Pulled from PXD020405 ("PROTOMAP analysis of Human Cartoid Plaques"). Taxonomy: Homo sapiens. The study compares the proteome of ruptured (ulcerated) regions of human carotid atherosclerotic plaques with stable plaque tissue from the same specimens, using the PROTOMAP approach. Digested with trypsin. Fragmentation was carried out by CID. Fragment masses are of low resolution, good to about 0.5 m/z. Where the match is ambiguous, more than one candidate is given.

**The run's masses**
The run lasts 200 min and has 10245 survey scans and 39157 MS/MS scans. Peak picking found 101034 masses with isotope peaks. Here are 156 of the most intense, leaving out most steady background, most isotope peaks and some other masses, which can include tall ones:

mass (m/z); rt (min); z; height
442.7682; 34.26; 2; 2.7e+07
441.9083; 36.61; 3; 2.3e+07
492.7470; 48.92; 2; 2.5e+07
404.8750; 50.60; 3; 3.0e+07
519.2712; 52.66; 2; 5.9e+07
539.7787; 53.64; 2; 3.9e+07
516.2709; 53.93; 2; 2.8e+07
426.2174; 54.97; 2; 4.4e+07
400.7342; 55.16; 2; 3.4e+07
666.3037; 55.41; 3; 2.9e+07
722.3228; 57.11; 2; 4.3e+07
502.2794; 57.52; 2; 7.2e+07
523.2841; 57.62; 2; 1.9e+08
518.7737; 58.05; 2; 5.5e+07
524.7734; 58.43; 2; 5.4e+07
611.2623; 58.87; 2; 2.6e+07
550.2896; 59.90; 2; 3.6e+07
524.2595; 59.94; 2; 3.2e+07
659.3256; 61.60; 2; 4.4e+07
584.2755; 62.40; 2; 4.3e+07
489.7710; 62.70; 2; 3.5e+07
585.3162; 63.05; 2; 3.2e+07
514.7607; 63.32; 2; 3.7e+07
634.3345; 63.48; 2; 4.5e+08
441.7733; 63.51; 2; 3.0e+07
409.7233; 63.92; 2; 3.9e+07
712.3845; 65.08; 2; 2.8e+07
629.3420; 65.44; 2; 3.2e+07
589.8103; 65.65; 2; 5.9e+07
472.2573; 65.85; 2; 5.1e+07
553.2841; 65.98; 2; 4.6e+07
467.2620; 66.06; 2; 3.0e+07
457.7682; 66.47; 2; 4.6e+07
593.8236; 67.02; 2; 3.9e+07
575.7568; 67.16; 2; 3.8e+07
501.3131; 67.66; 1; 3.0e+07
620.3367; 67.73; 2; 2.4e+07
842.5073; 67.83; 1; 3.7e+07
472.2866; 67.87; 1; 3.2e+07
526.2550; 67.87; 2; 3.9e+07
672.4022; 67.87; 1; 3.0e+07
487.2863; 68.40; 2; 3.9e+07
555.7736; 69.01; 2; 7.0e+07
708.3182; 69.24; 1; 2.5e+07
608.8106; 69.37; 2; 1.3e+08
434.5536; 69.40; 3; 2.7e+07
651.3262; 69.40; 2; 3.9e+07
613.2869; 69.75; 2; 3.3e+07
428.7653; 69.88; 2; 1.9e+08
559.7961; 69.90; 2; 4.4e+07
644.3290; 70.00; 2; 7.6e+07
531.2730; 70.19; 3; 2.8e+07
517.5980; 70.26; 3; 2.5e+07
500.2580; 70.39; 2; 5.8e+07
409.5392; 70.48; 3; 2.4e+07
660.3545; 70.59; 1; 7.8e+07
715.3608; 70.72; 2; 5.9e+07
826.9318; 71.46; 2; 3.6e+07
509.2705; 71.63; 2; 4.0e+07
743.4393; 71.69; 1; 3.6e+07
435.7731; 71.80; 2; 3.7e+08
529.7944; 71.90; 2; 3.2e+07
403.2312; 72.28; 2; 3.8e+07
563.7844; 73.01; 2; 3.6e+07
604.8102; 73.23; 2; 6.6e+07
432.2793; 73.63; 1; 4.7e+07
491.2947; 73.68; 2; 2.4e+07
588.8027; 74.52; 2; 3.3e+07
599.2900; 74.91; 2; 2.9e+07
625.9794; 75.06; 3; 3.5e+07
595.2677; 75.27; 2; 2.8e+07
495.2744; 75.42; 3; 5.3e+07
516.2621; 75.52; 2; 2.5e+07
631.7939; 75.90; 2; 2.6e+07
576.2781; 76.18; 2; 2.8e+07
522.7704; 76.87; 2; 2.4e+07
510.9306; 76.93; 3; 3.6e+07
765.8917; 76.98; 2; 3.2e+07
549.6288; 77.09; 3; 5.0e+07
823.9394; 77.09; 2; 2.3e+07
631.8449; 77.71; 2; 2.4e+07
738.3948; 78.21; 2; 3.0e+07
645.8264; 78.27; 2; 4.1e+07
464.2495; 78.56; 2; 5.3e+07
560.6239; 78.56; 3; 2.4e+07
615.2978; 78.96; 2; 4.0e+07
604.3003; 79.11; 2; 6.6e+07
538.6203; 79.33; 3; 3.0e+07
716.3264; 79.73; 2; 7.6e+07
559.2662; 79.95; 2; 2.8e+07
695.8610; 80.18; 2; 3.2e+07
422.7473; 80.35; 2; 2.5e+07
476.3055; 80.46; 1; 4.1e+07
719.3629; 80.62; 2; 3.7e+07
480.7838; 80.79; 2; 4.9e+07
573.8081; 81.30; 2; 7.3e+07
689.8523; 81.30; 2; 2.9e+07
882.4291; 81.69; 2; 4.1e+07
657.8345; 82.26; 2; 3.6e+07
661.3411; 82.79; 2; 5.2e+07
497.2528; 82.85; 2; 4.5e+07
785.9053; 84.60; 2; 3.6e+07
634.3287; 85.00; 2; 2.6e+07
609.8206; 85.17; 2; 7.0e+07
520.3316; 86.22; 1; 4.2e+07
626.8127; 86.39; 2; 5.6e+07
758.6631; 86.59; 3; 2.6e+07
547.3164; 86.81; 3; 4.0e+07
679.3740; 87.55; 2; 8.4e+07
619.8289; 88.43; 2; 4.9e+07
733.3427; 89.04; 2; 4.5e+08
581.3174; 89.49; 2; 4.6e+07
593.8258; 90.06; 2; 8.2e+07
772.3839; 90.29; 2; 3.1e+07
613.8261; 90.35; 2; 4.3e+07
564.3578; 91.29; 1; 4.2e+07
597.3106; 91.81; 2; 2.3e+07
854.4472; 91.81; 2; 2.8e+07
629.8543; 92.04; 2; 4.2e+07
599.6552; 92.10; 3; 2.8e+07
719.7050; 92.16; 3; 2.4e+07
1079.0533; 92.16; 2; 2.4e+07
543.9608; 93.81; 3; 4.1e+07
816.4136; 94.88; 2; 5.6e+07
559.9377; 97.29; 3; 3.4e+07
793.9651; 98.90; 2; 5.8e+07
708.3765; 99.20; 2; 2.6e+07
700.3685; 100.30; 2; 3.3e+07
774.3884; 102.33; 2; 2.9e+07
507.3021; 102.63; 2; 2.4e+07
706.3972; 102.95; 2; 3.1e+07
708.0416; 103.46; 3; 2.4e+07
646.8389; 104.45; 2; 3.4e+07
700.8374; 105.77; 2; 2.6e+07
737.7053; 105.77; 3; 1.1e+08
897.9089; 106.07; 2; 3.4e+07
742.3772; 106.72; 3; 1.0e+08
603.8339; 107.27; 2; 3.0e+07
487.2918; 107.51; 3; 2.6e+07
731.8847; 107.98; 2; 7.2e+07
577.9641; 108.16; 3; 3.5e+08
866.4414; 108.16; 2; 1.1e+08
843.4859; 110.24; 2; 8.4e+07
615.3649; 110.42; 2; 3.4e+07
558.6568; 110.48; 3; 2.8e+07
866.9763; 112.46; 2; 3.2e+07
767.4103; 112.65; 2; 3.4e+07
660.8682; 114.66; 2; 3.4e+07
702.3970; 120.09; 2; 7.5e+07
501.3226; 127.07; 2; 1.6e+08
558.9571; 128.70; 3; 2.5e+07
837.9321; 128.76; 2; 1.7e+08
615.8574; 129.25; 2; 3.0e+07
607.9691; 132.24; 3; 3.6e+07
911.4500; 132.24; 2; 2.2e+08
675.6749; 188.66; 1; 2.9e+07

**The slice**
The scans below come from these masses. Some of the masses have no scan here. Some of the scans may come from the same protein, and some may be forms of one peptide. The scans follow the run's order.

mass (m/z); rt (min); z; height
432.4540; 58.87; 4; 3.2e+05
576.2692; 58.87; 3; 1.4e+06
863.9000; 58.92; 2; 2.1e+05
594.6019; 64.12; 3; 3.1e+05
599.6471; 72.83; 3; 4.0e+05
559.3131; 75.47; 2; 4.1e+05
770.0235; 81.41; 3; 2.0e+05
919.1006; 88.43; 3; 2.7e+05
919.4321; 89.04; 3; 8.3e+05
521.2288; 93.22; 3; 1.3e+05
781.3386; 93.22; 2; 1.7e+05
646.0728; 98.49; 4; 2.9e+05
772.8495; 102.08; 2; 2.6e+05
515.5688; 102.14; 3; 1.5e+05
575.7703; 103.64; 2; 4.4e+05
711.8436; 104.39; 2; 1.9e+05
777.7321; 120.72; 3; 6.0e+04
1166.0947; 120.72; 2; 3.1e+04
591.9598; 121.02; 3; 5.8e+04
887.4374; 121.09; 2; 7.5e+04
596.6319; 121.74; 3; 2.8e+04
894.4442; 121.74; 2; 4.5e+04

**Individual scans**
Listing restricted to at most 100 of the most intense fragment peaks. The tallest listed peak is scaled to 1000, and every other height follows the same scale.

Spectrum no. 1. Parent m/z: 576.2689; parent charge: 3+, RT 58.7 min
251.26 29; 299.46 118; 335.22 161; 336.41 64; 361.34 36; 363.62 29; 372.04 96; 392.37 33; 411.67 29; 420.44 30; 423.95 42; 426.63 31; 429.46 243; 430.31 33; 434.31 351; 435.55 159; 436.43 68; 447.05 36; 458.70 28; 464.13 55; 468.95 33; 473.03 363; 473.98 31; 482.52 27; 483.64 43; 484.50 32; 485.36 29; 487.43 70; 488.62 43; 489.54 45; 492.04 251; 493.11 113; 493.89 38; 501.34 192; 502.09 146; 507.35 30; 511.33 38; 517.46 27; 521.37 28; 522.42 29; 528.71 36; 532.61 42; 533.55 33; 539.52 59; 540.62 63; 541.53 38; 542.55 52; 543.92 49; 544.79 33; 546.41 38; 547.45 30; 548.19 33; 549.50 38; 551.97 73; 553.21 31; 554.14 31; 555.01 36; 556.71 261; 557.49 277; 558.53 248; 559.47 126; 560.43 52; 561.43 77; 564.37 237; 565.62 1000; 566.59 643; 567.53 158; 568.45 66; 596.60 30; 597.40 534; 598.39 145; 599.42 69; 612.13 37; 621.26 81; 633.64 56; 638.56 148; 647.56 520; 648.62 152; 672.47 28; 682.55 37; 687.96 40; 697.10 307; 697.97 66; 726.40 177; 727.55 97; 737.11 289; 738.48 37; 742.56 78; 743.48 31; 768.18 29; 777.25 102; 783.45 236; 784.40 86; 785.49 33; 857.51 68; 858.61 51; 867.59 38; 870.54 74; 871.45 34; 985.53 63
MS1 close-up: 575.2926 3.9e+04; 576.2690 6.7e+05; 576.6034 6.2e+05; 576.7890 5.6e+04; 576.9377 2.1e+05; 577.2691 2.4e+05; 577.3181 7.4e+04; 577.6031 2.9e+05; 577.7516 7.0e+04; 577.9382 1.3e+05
Annotated peaks: 335.22 is y2+ +C[Carbamidomethyl]R; 434.31 is y3+ +V; 597.40 is y4+ +Y; 299.46 is y4++; 726.40 is y5+ +E; 783.45 is y6+ +G; 870.54 is y7+ +S; 985.53 is y8+ +D; 621.26 is y11++ +SPA; 251.26 is b2+ +LH; 487.43 is b4+ +HV; 742.56 is b7+ +SPA; 372.04 is b7++; 857.51 is b8+ +D; 429.46 is b8++; 473.03 is b9++ +S; 501.34 is b10++ +G; 565.62 is b11++ +E; 647.56 is b12++ +Y; 697.10 is b13++ +V; 777.25 is b14++ +C[Carbamidomethyl]; 638.56 is b12-H2O++; 598.39 is y4+ 13C; 727.55 is y5+ 13C; 743.48 is b7+ 13C; 784.40 is y6+ 13C; 871.45 is y7+ 13C
What it could be:
1. LHHVSPADSGEYVC[Carbamidomethyl]R - 99%
From: Basement membrane-specific heparan sulfate proteoglycan core protein (HSPG2, P98160)

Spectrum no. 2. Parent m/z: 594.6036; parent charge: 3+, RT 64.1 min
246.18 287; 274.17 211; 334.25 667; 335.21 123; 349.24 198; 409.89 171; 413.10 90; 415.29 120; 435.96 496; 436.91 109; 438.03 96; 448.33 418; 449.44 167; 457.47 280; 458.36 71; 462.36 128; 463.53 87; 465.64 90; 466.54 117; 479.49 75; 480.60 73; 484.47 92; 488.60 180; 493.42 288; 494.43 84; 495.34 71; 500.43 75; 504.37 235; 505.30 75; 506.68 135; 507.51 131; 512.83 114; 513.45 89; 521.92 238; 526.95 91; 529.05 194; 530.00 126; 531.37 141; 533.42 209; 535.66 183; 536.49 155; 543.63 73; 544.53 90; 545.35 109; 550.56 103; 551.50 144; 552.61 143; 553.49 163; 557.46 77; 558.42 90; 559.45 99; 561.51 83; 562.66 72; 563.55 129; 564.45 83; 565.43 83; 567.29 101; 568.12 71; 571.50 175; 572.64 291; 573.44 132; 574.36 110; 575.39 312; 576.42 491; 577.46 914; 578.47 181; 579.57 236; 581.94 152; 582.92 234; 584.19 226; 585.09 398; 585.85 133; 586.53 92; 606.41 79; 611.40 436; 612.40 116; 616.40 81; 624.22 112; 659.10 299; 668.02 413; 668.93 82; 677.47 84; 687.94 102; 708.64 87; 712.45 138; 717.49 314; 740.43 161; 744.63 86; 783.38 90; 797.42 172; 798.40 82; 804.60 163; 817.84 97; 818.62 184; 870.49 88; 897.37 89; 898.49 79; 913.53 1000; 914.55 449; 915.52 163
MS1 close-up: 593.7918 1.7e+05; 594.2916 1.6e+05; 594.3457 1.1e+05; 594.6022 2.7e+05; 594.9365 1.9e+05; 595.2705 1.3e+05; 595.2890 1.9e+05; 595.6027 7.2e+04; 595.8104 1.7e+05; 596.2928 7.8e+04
Annotated peaks: 349.24 is y2+ +C[Carbamidomethyl]R[Methyl]; 448.33 is y3+ +V; 611.40 is y4+ +Y; 740.43 is y5+ +E; 500.43 is y8++ +DSG; 585.09 is y10++ +VA; 712.45 is b6+; 783.38 is b7+ +A; 493.42 is b9++ +DS; 521.92 is b10++ +G; 586.53 is b11++ +E; 668.02 is b12++ +Y; 717.49 is b13++ +V; 577.46 is b11-H2O++; 797.42 is y6+ or b14++; 449.44 is y3+ 13C; 612.40 is y4+ 13C
What it could be:
1. LHQM[Oxidation]SVADSGEYVC[Carbamidomethyl]R[Methyl] - 90%
From: Basement membrane-specific heparan sulfate proteoglycan core protein (HSPG2, P98160)

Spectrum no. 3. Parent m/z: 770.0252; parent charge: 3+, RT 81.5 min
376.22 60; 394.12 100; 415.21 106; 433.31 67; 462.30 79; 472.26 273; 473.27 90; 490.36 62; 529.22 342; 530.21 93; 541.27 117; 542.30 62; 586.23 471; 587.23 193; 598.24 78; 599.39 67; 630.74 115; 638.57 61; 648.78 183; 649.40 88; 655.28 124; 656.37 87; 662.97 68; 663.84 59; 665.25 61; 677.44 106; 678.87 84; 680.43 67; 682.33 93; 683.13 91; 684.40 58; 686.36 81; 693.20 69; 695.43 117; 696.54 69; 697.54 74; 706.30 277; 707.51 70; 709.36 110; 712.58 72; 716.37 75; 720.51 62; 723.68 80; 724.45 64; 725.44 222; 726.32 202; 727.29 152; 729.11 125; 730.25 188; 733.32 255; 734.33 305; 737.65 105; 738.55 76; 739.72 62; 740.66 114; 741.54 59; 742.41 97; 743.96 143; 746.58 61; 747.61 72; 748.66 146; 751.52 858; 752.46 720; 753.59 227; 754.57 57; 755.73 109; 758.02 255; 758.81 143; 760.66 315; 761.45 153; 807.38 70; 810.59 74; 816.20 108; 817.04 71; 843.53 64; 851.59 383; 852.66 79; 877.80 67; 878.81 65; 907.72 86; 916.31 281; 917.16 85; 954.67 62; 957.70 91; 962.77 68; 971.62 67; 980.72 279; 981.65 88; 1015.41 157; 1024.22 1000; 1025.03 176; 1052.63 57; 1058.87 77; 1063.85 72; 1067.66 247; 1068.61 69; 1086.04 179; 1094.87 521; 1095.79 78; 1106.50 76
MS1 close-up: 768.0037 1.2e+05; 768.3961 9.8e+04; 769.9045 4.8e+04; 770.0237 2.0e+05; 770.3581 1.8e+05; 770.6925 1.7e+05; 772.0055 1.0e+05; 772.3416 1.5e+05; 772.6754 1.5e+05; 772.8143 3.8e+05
Annotated peaks: 682.33 is y5+; 1052.63 is y8+ +ELQ; 630.74 is y10++ +HA; 695.43 is y11++ +E; 816.20 is y13++ +QL; 851.59 is y14++ +A; 916.31 is y15++ +E; 980.72 is y16++ +E; 1024.22 is y17++ +S; 1067.66 is b18++ or y18++
What it could be:
1. C[Propionamide]SSEEAQLEHAELQEQLHR - 75%
From: FYVE and coiled-coil domain-containing protein 1 (FYCO1, Q9BQS8), if the peptide is right

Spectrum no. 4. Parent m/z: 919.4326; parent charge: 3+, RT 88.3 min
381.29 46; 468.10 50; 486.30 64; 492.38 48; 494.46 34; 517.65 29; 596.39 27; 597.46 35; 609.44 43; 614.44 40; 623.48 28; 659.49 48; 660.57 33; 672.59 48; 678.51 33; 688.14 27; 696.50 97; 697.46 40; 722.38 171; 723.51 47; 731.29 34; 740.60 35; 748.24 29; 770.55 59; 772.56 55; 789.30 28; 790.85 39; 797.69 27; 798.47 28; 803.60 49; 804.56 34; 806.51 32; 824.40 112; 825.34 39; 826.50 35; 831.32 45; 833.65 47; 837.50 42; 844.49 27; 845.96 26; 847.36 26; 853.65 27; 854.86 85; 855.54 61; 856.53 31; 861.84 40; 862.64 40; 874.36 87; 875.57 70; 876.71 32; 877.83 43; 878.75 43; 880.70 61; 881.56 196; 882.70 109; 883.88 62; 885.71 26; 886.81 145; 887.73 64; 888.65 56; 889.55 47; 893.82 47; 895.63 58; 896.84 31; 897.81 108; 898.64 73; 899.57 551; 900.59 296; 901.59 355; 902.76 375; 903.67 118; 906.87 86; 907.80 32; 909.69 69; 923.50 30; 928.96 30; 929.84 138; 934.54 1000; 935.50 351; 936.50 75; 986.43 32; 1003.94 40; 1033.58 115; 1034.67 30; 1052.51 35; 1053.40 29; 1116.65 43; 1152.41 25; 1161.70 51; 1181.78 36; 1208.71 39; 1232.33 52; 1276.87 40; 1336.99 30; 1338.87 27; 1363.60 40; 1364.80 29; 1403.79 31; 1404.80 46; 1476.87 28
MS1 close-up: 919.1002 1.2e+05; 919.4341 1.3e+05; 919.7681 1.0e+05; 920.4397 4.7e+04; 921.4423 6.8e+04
Annotated peaks: 492.38 is y4+; 722.38 is y6+ +TE; 837.50 is y7+ +D; 934.54 is y8+ +P; 1033.58 is y9+ +V; 1161.70 is y10+ +Q; 1363.60 is y12+ +SD; 1476.87 is y13+ +L; 824.40 is y22+++; 899.57 is b8+; 881.56 is b8-H2O+; 902.76 is b17-H2O++; 723.51 is y6+ 13C; 882.70 is b8-H2O+ 13C; 900.59 is b8+ 13C; 935.50 is y8+ 13C; 1034.67 is y9+ 13C; 1364.80 is y12+ 13C
What it could be:
1. EGVQKEDIPPADLSDQVPDTESETR picked at isotope +1 - 90%
From: Complement C3 (C3, P01024)

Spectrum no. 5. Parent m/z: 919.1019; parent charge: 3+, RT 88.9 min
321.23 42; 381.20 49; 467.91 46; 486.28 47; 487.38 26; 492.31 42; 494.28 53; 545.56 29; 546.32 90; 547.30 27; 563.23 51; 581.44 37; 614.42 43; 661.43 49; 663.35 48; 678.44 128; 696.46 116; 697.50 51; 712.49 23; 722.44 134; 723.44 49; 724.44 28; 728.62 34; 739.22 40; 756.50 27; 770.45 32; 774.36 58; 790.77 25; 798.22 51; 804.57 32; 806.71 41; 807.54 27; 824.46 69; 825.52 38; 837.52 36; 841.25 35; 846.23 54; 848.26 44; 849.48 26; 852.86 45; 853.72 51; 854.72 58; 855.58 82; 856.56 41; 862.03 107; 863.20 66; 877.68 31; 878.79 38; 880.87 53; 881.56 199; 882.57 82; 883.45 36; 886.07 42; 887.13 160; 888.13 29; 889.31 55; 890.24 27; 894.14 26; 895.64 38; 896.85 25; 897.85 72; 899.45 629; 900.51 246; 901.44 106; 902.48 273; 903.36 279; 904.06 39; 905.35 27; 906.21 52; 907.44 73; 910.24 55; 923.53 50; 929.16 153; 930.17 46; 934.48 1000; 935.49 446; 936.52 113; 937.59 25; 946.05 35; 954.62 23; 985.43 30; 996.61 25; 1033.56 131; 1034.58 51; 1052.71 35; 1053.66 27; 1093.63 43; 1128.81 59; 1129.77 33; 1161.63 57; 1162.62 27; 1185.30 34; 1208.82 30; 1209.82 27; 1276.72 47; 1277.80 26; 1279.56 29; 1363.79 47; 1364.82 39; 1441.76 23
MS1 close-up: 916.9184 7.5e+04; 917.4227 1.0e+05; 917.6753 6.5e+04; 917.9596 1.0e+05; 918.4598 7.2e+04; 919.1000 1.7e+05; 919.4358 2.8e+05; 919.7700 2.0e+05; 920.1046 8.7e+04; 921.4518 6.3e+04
Annotated peaks: 492.31 is y4+; 722.44 is y6+ +TE; 837.52 is y7+ +D; 934.48 is y8+ +P; 1033.56 is y9+ +V; 1161.63 is y10+ +Q; 1363.79 is y12+ +SD; 929.16 is y17++; 899.45 is b8+; 996.61 is b9+ +P; 1093.63 is b10+ +P; 1279.56 is b12+ +AD; 862.03 is b16++; 881.56 is b8-H2O+; 902.48 is b17-H2O++; 723.44 is y6+ 13C; 882.57 is b8-H2O+ 13C; 900.51 is b8+ 13C; 935.49 is y8+ 13C; 1034.58 is y9+ 13C; 1162.62 is y10+ 13C; 1364.82 is y12+ 13C
What it could be:
1. EGVQKEDIPPADLSDQVPDTESETR - 99%
From: Complement C3 (C3, P01024)

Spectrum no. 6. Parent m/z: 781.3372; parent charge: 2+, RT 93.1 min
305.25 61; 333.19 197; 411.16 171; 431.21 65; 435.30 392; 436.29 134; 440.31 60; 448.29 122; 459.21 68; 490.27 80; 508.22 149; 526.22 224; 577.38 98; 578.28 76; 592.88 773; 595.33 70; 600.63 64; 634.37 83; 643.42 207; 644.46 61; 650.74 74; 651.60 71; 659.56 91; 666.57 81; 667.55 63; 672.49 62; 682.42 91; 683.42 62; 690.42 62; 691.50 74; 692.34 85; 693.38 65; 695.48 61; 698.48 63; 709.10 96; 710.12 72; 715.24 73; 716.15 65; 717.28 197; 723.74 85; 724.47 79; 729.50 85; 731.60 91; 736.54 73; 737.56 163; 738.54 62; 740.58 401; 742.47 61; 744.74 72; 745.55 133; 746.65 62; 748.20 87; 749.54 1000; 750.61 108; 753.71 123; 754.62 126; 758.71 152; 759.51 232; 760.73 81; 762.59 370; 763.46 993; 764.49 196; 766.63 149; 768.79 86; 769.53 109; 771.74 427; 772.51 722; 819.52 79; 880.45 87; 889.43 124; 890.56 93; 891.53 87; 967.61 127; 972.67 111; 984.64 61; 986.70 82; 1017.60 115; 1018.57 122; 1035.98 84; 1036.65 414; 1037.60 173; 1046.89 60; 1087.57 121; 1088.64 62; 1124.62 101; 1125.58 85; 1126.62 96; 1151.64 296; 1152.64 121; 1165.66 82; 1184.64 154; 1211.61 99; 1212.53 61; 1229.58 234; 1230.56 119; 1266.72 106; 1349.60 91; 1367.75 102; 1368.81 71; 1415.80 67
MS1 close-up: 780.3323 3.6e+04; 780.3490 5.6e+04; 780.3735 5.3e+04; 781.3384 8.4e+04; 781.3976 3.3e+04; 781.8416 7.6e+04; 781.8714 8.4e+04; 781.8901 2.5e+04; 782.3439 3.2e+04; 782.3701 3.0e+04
Annotated peaks: 333.19 is y2+ +WK; 448.29 is y3+ +N[Deamidated]; 595.33 is y4+ +M[Oxidation]; 880.45 is y6+ +VW; 490.27 is y7++ +V; 1036.65 is y8+ +G; 1151.64 is y9+ +D; 1266.72 is y10+ +D; 1367.75 is y11+ +T; 411.16 is b4+; 526.22 is b5+ +D; 682.42 is b7+ +GV; 967.61 is b9+ +VW; 1229.58 is b11+ +M[Oxidation]N[Deamidated]; 1415.80 is b12+ +W; 431.21 is y3-NH3+; 577.38 is y4-H2O+; 1349.60 is y11-H2O+; 508.22 is b5-H2O+; 1211.61 is b11-H2O+; 763.46 is y5-H2O+ or b8-H2O+; 772.51 is p-H2O++; 1037.60 is y8+ 13C; 1152.64 is y9+ 13C; 1230.56 is b11+ 13C; 1368.81 is y11+ 13C
What it could be:
1. HGTDDGVVWM[Oxidation]N[Deamidated]WK - 99%
From: Fibrinogen beta chain (FGB, P02675)

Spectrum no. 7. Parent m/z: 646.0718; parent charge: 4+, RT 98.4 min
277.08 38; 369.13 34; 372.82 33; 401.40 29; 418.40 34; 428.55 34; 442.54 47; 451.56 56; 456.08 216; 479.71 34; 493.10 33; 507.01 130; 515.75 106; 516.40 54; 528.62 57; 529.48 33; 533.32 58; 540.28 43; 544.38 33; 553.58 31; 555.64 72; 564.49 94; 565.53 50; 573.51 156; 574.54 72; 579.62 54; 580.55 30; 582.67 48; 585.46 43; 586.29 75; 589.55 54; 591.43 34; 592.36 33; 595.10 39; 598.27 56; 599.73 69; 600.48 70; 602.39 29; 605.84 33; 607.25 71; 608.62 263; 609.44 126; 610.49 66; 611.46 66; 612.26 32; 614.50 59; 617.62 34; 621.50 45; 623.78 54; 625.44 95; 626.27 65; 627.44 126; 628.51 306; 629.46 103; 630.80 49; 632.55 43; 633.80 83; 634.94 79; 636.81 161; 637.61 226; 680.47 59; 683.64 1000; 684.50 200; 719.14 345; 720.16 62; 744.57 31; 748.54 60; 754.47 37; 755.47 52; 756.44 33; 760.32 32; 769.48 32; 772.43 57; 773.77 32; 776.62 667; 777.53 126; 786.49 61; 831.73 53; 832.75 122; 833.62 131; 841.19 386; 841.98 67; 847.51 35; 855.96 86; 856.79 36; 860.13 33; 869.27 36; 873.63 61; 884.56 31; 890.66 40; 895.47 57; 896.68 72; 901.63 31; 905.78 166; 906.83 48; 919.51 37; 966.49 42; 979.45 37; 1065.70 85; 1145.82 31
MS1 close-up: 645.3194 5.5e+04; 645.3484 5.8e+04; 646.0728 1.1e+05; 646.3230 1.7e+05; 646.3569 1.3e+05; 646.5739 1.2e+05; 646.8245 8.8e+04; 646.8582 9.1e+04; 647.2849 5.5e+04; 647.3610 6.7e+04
Annotated peaks: 919.51 is y8+; 683.64 is y12++; 456.08 is y12+++; 719.14 is y13++ +A; 776.62 is y14++ +D; 841.19 is y15++ +E; 905.78 is y16++ +Q[Deamidated]; 625.44 is b6+; 772.43 is b7+ +F; 515.75 is b9++ +Q[Deamidated]E; 573.51 is b10++ +D; 608.62 is b11++ +A
What it could be:
1. QKPDGVFQ[Deamidated]EDAPVIHQEM[Oxidation]IGGLR - 90%
From: Complement C3 (C3, P01024)

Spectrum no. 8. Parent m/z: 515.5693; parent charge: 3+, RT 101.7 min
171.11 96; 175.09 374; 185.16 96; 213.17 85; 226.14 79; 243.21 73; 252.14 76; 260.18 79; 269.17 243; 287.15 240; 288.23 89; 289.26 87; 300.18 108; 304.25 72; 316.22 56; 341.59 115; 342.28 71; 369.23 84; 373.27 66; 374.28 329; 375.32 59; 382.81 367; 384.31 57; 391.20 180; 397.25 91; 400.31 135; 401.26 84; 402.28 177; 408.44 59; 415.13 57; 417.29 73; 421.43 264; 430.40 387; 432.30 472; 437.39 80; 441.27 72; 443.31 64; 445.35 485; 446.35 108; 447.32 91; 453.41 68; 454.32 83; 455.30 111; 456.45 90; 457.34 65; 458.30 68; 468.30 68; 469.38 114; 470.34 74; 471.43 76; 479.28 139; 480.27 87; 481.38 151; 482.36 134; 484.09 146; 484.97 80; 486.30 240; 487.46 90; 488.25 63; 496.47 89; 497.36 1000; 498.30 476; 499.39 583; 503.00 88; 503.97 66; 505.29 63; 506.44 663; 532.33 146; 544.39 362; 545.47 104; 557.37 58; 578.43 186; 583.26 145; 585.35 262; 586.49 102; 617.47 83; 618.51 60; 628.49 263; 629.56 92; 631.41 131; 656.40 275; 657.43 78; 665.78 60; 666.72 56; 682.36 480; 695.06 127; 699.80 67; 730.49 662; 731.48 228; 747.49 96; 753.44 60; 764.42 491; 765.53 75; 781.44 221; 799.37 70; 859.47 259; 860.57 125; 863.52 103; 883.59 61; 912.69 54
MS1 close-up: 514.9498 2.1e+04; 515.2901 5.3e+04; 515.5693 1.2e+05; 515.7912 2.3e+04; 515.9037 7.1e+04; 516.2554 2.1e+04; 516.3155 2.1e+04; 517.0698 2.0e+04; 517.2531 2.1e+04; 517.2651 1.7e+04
Against scan 6, the neutral mass is about 16.97 Da lighter. The peaks in common include that scan's b7+. Moved by the same mass: scan 6's y4+ to 578.43, y6+ to 863.52.
Annotated peaks: 578.43 is y4+; 764.42 is y5+ +W; 863.52 is y6+ +V; 432.30 is y6++; 583.26 is b6+; 682.36 is b7+ +V; 781.44 is b8+ +V; 391.20 is b8++; 316.22 is y2-NH3+; 765.53 is y5+ 13C
What it could be:
1. HGTDDGVVWMNWK - 98%
From: Fibrinogen beta chain (FGB, P02675)

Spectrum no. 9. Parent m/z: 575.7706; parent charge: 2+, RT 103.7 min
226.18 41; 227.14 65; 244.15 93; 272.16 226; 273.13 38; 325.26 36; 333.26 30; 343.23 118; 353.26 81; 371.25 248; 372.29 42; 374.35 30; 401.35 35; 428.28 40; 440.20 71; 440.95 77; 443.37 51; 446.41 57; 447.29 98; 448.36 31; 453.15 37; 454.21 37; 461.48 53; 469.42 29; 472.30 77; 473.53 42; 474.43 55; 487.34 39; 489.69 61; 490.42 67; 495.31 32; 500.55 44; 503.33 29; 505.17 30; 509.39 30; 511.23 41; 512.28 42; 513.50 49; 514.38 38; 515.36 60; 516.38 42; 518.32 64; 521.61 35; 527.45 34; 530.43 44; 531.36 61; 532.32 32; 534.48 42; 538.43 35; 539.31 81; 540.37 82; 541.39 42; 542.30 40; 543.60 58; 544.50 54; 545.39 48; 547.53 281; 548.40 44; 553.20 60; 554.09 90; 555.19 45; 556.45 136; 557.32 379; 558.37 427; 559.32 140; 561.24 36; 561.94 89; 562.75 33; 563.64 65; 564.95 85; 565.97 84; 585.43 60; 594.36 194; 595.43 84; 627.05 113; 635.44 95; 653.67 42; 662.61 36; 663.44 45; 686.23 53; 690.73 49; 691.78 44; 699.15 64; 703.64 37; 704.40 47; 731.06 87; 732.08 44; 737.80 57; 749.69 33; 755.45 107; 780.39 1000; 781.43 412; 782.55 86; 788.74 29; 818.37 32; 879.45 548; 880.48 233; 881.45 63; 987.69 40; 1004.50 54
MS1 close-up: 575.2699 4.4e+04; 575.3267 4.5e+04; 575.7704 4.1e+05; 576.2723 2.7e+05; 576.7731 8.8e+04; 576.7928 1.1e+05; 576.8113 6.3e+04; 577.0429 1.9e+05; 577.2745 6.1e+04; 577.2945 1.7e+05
Relative to scan 6, this peptide measures about 411.13 Da lighter. Recurring here: scan 6's y2+. Shifted by that mass: scan 6's b11+ to 818.37 (b7+ here), b12+ to 1004.50 (b8+ here).
Annotated peaks: 333.26 is y2+ +WK; 447.29 is y3+ +N; 594.36 is y4+ +M[Oxidation]; 780.39 is y5+ +W; 879.45 is y6+ +V; 272.16 is b3+ +DGV; 371.25 is b4+ +V; 557.32 is b5+ +W; 704.40 is b6+ +M[Oxidation]; 818.37 is b7+ +N; 1004.50 is b8+ +W; 353.26 is b4-H2O+; 539.31 is b5-H2O+; 244.15 is a3+; 343.23 is a4+; 372.29 is b4+ 13C; 448.36 is y3+ 13C; 595.43 is y4+ 13C; 781.43 is y5+ 13C; 880.48 is y6+ 13C
What it could be:
1. DGVVWM[Oxidation]NWK - 99%
From: Fibrinogen beta chain (FGB, P02675)

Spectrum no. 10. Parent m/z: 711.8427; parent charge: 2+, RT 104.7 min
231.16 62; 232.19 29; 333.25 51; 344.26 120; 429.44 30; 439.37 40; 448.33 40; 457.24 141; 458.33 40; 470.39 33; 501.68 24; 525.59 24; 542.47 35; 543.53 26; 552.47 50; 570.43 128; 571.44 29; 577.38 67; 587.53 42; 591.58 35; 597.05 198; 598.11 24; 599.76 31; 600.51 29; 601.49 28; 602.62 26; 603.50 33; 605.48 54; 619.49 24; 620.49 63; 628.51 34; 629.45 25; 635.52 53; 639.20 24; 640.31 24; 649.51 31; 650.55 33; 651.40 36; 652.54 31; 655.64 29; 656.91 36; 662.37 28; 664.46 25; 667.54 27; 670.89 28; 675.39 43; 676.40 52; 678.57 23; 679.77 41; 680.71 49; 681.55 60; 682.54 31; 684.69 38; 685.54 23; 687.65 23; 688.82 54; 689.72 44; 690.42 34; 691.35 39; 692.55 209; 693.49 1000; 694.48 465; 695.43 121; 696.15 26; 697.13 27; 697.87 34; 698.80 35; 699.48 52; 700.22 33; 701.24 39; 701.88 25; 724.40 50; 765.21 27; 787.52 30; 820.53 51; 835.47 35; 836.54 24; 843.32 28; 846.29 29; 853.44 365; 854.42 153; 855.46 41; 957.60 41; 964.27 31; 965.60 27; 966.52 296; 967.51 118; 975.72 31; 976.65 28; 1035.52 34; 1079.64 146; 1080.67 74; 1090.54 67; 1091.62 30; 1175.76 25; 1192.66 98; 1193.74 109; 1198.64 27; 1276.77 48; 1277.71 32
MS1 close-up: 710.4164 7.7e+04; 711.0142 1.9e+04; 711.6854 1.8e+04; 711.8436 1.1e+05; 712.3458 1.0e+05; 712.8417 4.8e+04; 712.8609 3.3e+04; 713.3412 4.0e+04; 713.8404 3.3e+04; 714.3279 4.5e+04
Annotated peaks: 333.25 is y2+ +WK; 448.33 is y3+ +D; 577.38 is y4+ +E; 724.40 is y5+ +M[Oxidation]; 853.44 is y6+ +E; 966.52 is y7+ +I; 1079.64 is y8+ +L; 1192.66 is y9+ +L; 597.05 is y9++; 231.16 is b2+ +TE; 344.26 is b3+ +L; 457.24 is b4+ +L; 570.43 is b5+ +I; 699.48 is b6+ +E; 1090.54 is b9+ +M[Oxidation]ED; 1276.77 is b10+ +W; 835.47 is y6-H2O+; 439.37 is b4-H2O+; 552.47 is b5-H2O+; 681.55 is b6-H2O+; 957.60 is b8-H2O+; 429.44 is a4+; 542.47 is a5+; 458.33 is b4+ 13C; 571.44 is b5+ 13C; 682.54 is b6-H2O+ 13C; 854.42 is y6+ 13C; 967.51 is y7+ 13C; 1080.67 is y8+ 13C; 1091.62 is b9+ 13C; 1277.71 is b10+ 13C
What it could be:
1. TELLIEM[Oxidation]EDWK - 99%
From: Fibrinogen beta chain (FGB, P02675)

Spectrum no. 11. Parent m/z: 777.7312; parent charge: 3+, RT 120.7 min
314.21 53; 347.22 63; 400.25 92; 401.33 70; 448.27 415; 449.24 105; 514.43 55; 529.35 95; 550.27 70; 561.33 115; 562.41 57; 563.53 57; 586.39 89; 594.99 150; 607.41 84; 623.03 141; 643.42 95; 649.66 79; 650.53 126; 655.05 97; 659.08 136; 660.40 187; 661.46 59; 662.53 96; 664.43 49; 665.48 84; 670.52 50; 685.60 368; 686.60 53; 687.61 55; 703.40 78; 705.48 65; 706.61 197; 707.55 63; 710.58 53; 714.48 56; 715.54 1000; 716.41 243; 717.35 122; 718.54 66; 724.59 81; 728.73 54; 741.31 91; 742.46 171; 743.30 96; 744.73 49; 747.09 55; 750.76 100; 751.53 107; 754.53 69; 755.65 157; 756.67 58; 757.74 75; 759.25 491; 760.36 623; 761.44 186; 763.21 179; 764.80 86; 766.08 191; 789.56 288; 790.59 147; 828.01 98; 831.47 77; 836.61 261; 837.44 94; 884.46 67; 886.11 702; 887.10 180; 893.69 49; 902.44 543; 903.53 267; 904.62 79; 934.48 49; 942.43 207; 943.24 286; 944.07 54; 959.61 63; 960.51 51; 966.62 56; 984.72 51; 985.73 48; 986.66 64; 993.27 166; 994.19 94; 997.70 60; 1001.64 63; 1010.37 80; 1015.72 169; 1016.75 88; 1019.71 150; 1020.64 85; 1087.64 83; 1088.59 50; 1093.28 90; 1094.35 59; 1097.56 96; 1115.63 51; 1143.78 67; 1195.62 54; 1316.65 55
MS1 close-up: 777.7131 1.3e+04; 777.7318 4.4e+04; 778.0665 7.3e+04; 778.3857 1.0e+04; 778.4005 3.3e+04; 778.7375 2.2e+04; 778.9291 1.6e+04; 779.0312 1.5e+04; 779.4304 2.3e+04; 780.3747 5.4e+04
Annotated peaks: 347.22 is y3+ +AEK; 448.27 is y4+ +T; 561.33 is y5+ +L; 660.40 is y6+ +V; 789.56 is y7+ +E; 902.44 is y8+ +I; 1015.72 is y9+ +L; 1143.78 is y10+ +Q; 623.03 is y11++ +T; 314.21 is b3+ +ALE; 529.35 is b5+ +SQ; 703.40 is b6+ +C[Propionamide]; 831.47 is b7+ +Q; 959.61 is b8+ +Q; 1087.64 is b9+ +Q; 594.99 is b10++ +T; 1316.65 is b11+ +Q; 659.08 is b11++; 715.54 is b12++ +L; 836.61 is b14++ +IE; 886.11 is b15++ +V; 993.27 is b17++ +LT; 1093.28 is b19++ +AE; 643.42 is y6-NH3+; 884.46 is y8-H2O+; 997.70 is y9-H2O+; 1019.71 is b18-H2O++; 942.43 is b8-NH3+ or b16++; 449.24 is y4+ 13C; 562.41 is y5+ 13C; 661.46 is y6+ 13C; 790.59 is y7+ 13C; 903.53 is y8+ 13C; 1016.75 is y9+ 13C; 1088.59 is b9+ 13C
What it could be:
1. ALESQC[Propionamide]QQQTQLIEVLTAEK - 85%
From: FYVE and coiled-coil domain-containing protein 1 (FYCO1, Q9BQS8)

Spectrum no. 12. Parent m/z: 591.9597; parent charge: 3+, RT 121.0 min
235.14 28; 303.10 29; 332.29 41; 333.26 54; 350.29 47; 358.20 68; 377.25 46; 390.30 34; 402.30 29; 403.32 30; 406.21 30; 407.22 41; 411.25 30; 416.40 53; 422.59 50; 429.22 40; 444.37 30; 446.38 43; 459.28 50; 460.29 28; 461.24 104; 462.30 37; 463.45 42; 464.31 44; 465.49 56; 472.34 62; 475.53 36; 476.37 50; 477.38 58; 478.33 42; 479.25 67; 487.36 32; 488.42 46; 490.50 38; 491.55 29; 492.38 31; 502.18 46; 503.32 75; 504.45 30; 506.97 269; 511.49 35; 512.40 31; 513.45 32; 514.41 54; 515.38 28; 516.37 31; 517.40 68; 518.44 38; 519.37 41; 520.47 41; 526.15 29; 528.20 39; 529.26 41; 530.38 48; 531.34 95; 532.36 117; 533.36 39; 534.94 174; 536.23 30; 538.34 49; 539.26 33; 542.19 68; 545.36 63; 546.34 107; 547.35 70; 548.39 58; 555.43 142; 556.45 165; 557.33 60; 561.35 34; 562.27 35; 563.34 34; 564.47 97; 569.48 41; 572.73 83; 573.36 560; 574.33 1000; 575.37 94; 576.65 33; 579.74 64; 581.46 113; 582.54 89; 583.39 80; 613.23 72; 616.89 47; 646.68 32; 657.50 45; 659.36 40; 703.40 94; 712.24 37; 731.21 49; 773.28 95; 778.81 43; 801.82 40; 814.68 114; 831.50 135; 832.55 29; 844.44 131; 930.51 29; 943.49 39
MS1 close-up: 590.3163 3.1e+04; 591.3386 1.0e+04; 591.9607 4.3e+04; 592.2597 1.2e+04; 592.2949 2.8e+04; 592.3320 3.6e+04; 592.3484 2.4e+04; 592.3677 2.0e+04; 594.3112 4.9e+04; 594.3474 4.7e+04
Annotated peaks: 333.26 is y3+ +DAK; 461.24 is y4+ +Q; 574.33 is y5+ +L; 703.40 is y6+ +E; 831.50 is y7+ +Q; 930.51 is y8+ +V; 581.46 is y10++ +C[Carbamidomethyl]A; 358.20 is b3+ +VEE; 429.22 is b4+ +A; 542.19 is b5+ +L; 613.23 is b6+ +A; 773.28 is b7+ +C[Carbamidomethyl]; 844.44 is b8+ +A; 943.49 is b9+ +V; 814.68 is b15++; 556.45 is y5-H2O+; 462.30 is y4+ 13C; 575.37 is y5+ 13C; 832.55 is y7+ 13C
What it could be:
1. VEEALAC[Carbamidomethyl]AVQELQDAK - 99%
From: FYVE and coiled-coil domain-containing protein 1 (FYCO1, Q9BQS8)

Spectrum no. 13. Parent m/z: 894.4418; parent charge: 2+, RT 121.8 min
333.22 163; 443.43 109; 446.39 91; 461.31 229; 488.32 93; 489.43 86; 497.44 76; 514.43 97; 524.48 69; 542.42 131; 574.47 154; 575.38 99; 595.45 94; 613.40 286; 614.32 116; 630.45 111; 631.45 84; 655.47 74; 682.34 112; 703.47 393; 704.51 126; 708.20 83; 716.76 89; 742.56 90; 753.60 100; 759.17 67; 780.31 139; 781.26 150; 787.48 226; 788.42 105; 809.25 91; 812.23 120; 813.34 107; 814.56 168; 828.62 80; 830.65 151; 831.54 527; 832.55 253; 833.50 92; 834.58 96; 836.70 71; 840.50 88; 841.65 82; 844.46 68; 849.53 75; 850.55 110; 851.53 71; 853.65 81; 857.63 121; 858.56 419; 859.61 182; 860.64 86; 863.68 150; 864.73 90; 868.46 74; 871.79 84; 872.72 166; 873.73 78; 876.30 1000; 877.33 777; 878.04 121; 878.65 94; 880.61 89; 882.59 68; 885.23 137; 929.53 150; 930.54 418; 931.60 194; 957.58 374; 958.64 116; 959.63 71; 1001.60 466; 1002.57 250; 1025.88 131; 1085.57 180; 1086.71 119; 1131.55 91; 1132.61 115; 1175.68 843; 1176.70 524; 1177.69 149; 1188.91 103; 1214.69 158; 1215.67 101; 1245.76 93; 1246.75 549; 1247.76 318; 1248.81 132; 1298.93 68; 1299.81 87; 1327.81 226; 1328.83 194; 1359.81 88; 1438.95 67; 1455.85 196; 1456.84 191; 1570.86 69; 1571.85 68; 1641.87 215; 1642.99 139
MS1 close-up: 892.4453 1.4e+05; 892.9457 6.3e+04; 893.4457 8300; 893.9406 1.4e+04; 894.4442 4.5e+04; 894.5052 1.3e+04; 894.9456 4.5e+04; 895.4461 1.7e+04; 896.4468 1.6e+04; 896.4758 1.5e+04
Compared with scan 12, the neutral mass is about 14.01 Da heavier. Recurring here: scan 12's b5+, b6+, y3+, y4+, y5+, y6+, y7+ and y8+. Moved by the same mass: that scan's b7+ to 787.48, b8+ to 858.56, b9+ to 957.58.
Annotated peaks: 333.22 is y3+ +DAK; 461.31 is y4+ +Q; 574.47 is y5+ +L; 703.47 is y6+ +E; 831.54 is y7+ +Q; 930.54 is y8+ +V; 1001.60 is y9+ +A; 1175.68 is y10+ +C[Propionamide]; 1246.75 is y11+ +A; 1359.81 is y12+ +L; 542.42 is b5+; 613.40 is b6+ +A; 787.48 is b7+ +C[Propionamide]; 858.56 is b8+ +A; 957.58 is b9+ +V; 1085.57 is b10+ +Q; 1214.69 is b11+ +E; 1327.81 is b12+ +L; 1455.85 is b13+ +Q; 1570.86 is b14+ +D; 1641.87 is b15+ +A; 524.48 is b5-H2O+; 595.45 is b6-H2O+; 840.50 is b8-H2O+; 1438.95 is b13-NH3+; 514.43 is a5+; 929.53 is a9+; 1299.81 is a12+; 614.32 is b6+ 13C; 704.51 is y6+ 13C; 788.42 is b7+ 13C; 832.55 is y7+ 13C; 859.61 is b8+ 13C; 931.60 is y8+ 13C; 958.64 is b9+ 13C; 1002.57 is y9+ 13C; 1086.71 is b10+ 13C; 1176.70 is y10+ 13C; 1215.67 is b11+ 13C; 1247.76 is y11+ 13C; 1328.83 is b12+ 13C; 1456.84 is b13+ 13C; 1571.85 is b14+ 13C; 1642.99 is b15+ 13C
What it could be:
1. VEEALAC[Propionamide]AVQELQDAK - 90%
From: FYVE and coiled-coil domain-containing protein 1 (FYCO1, Q9BQS8)

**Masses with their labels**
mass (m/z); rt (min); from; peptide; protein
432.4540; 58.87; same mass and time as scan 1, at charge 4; LHHVSPADSGEYVC[Carbamidomethyl]R; HSPG2
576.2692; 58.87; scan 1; LHHVSPADSGEYVC[Carbamidomethyl]R; HSPG2
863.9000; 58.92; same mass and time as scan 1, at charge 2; LHHVSPADSGEYVC[Carbamidomethyl]R; HSPG2
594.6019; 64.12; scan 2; LHQM[Oxidation]SVADSGEYVC[Carbamidomethyl]R[Methyl]; HSPG2
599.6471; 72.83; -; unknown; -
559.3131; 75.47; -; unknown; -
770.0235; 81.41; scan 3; C[Propionamide]SSEEAQLEHAELQEQLHR (uncertain); FYCO1, if the peptide is right
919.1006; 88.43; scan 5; EGVQKEDIPPADLSDQVPDTESETR; C3
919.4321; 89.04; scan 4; EGVQKEDIPPADLSDQVPDTESETR picked at isotope +1; C3
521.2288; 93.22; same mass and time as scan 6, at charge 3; HGTDDGVVWM[Oxidation]N[Deamidated]WK; FGB
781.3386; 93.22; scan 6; HGTDDGVVWM[Oxidation]N[Deamidated]WK; FGB
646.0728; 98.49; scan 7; QKPDGVFQ[Deamidated]EDAPVIHQEM[Oxidation]IGGLR; C3
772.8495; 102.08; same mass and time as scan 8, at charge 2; HGTDDGVVWMNWK; FGB
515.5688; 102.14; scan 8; HGTDDGVVWMNWK; FGB
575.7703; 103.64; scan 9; DGVVWM[Oxidation]NWK; FGB
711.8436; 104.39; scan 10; TELLIEM[Oxidation]EDWK; FGB
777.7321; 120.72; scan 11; ALESQC[Propionamide]QQQTQLIEVLTAEK; FYCO1
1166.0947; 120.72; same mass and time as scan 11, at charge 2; ALESQC[Propionamide]QQQTQLIEVLTAEK; FYCO1
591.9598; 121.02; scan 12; VEEALAC[Carbamidomethyl]AVQELQDAK; FYCO1
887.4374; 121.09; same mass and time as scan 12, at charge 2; VEEALAC[Carbamidomethyl]AVQELQDAK; FYCO1
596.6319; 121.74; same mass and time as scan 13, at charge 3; VEEALAC[Propionamide]AVQELQDAK; FYCO1
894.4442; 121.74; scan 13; VEEALAC[Propionamide]AVQELQDAK; FYCO1

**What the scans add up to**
- Scans 1 and 2: 2 peptides of Basement membrane-specific heparan sulfate proteoglycan core protein (HSPG2, P98160). These scans cover residues 2683-2697 and 2780-2794 of its 4391 residues.
- Scans 4, 5 and 7: 2 peptides of Complement C3 (C3, P01024). These scans cover residues 955-979 and 1112-1134 of its 1663 residues.
- Scans 6, 8, 9 and 10: 3 peptides of Fibrinogen beta chain (FGB, P02675). These scans cover residues 338-348 and 459-471 of its 491 residues.
- Scans 11, 12 and 13: 2 peptides of FYVE and coiled-coil domain-containing protein 1 (FYCO1, Q9BQS8). These scans cover residues 732-751 and 922-937 of its 1478 residues. Scan 3 may belong here too.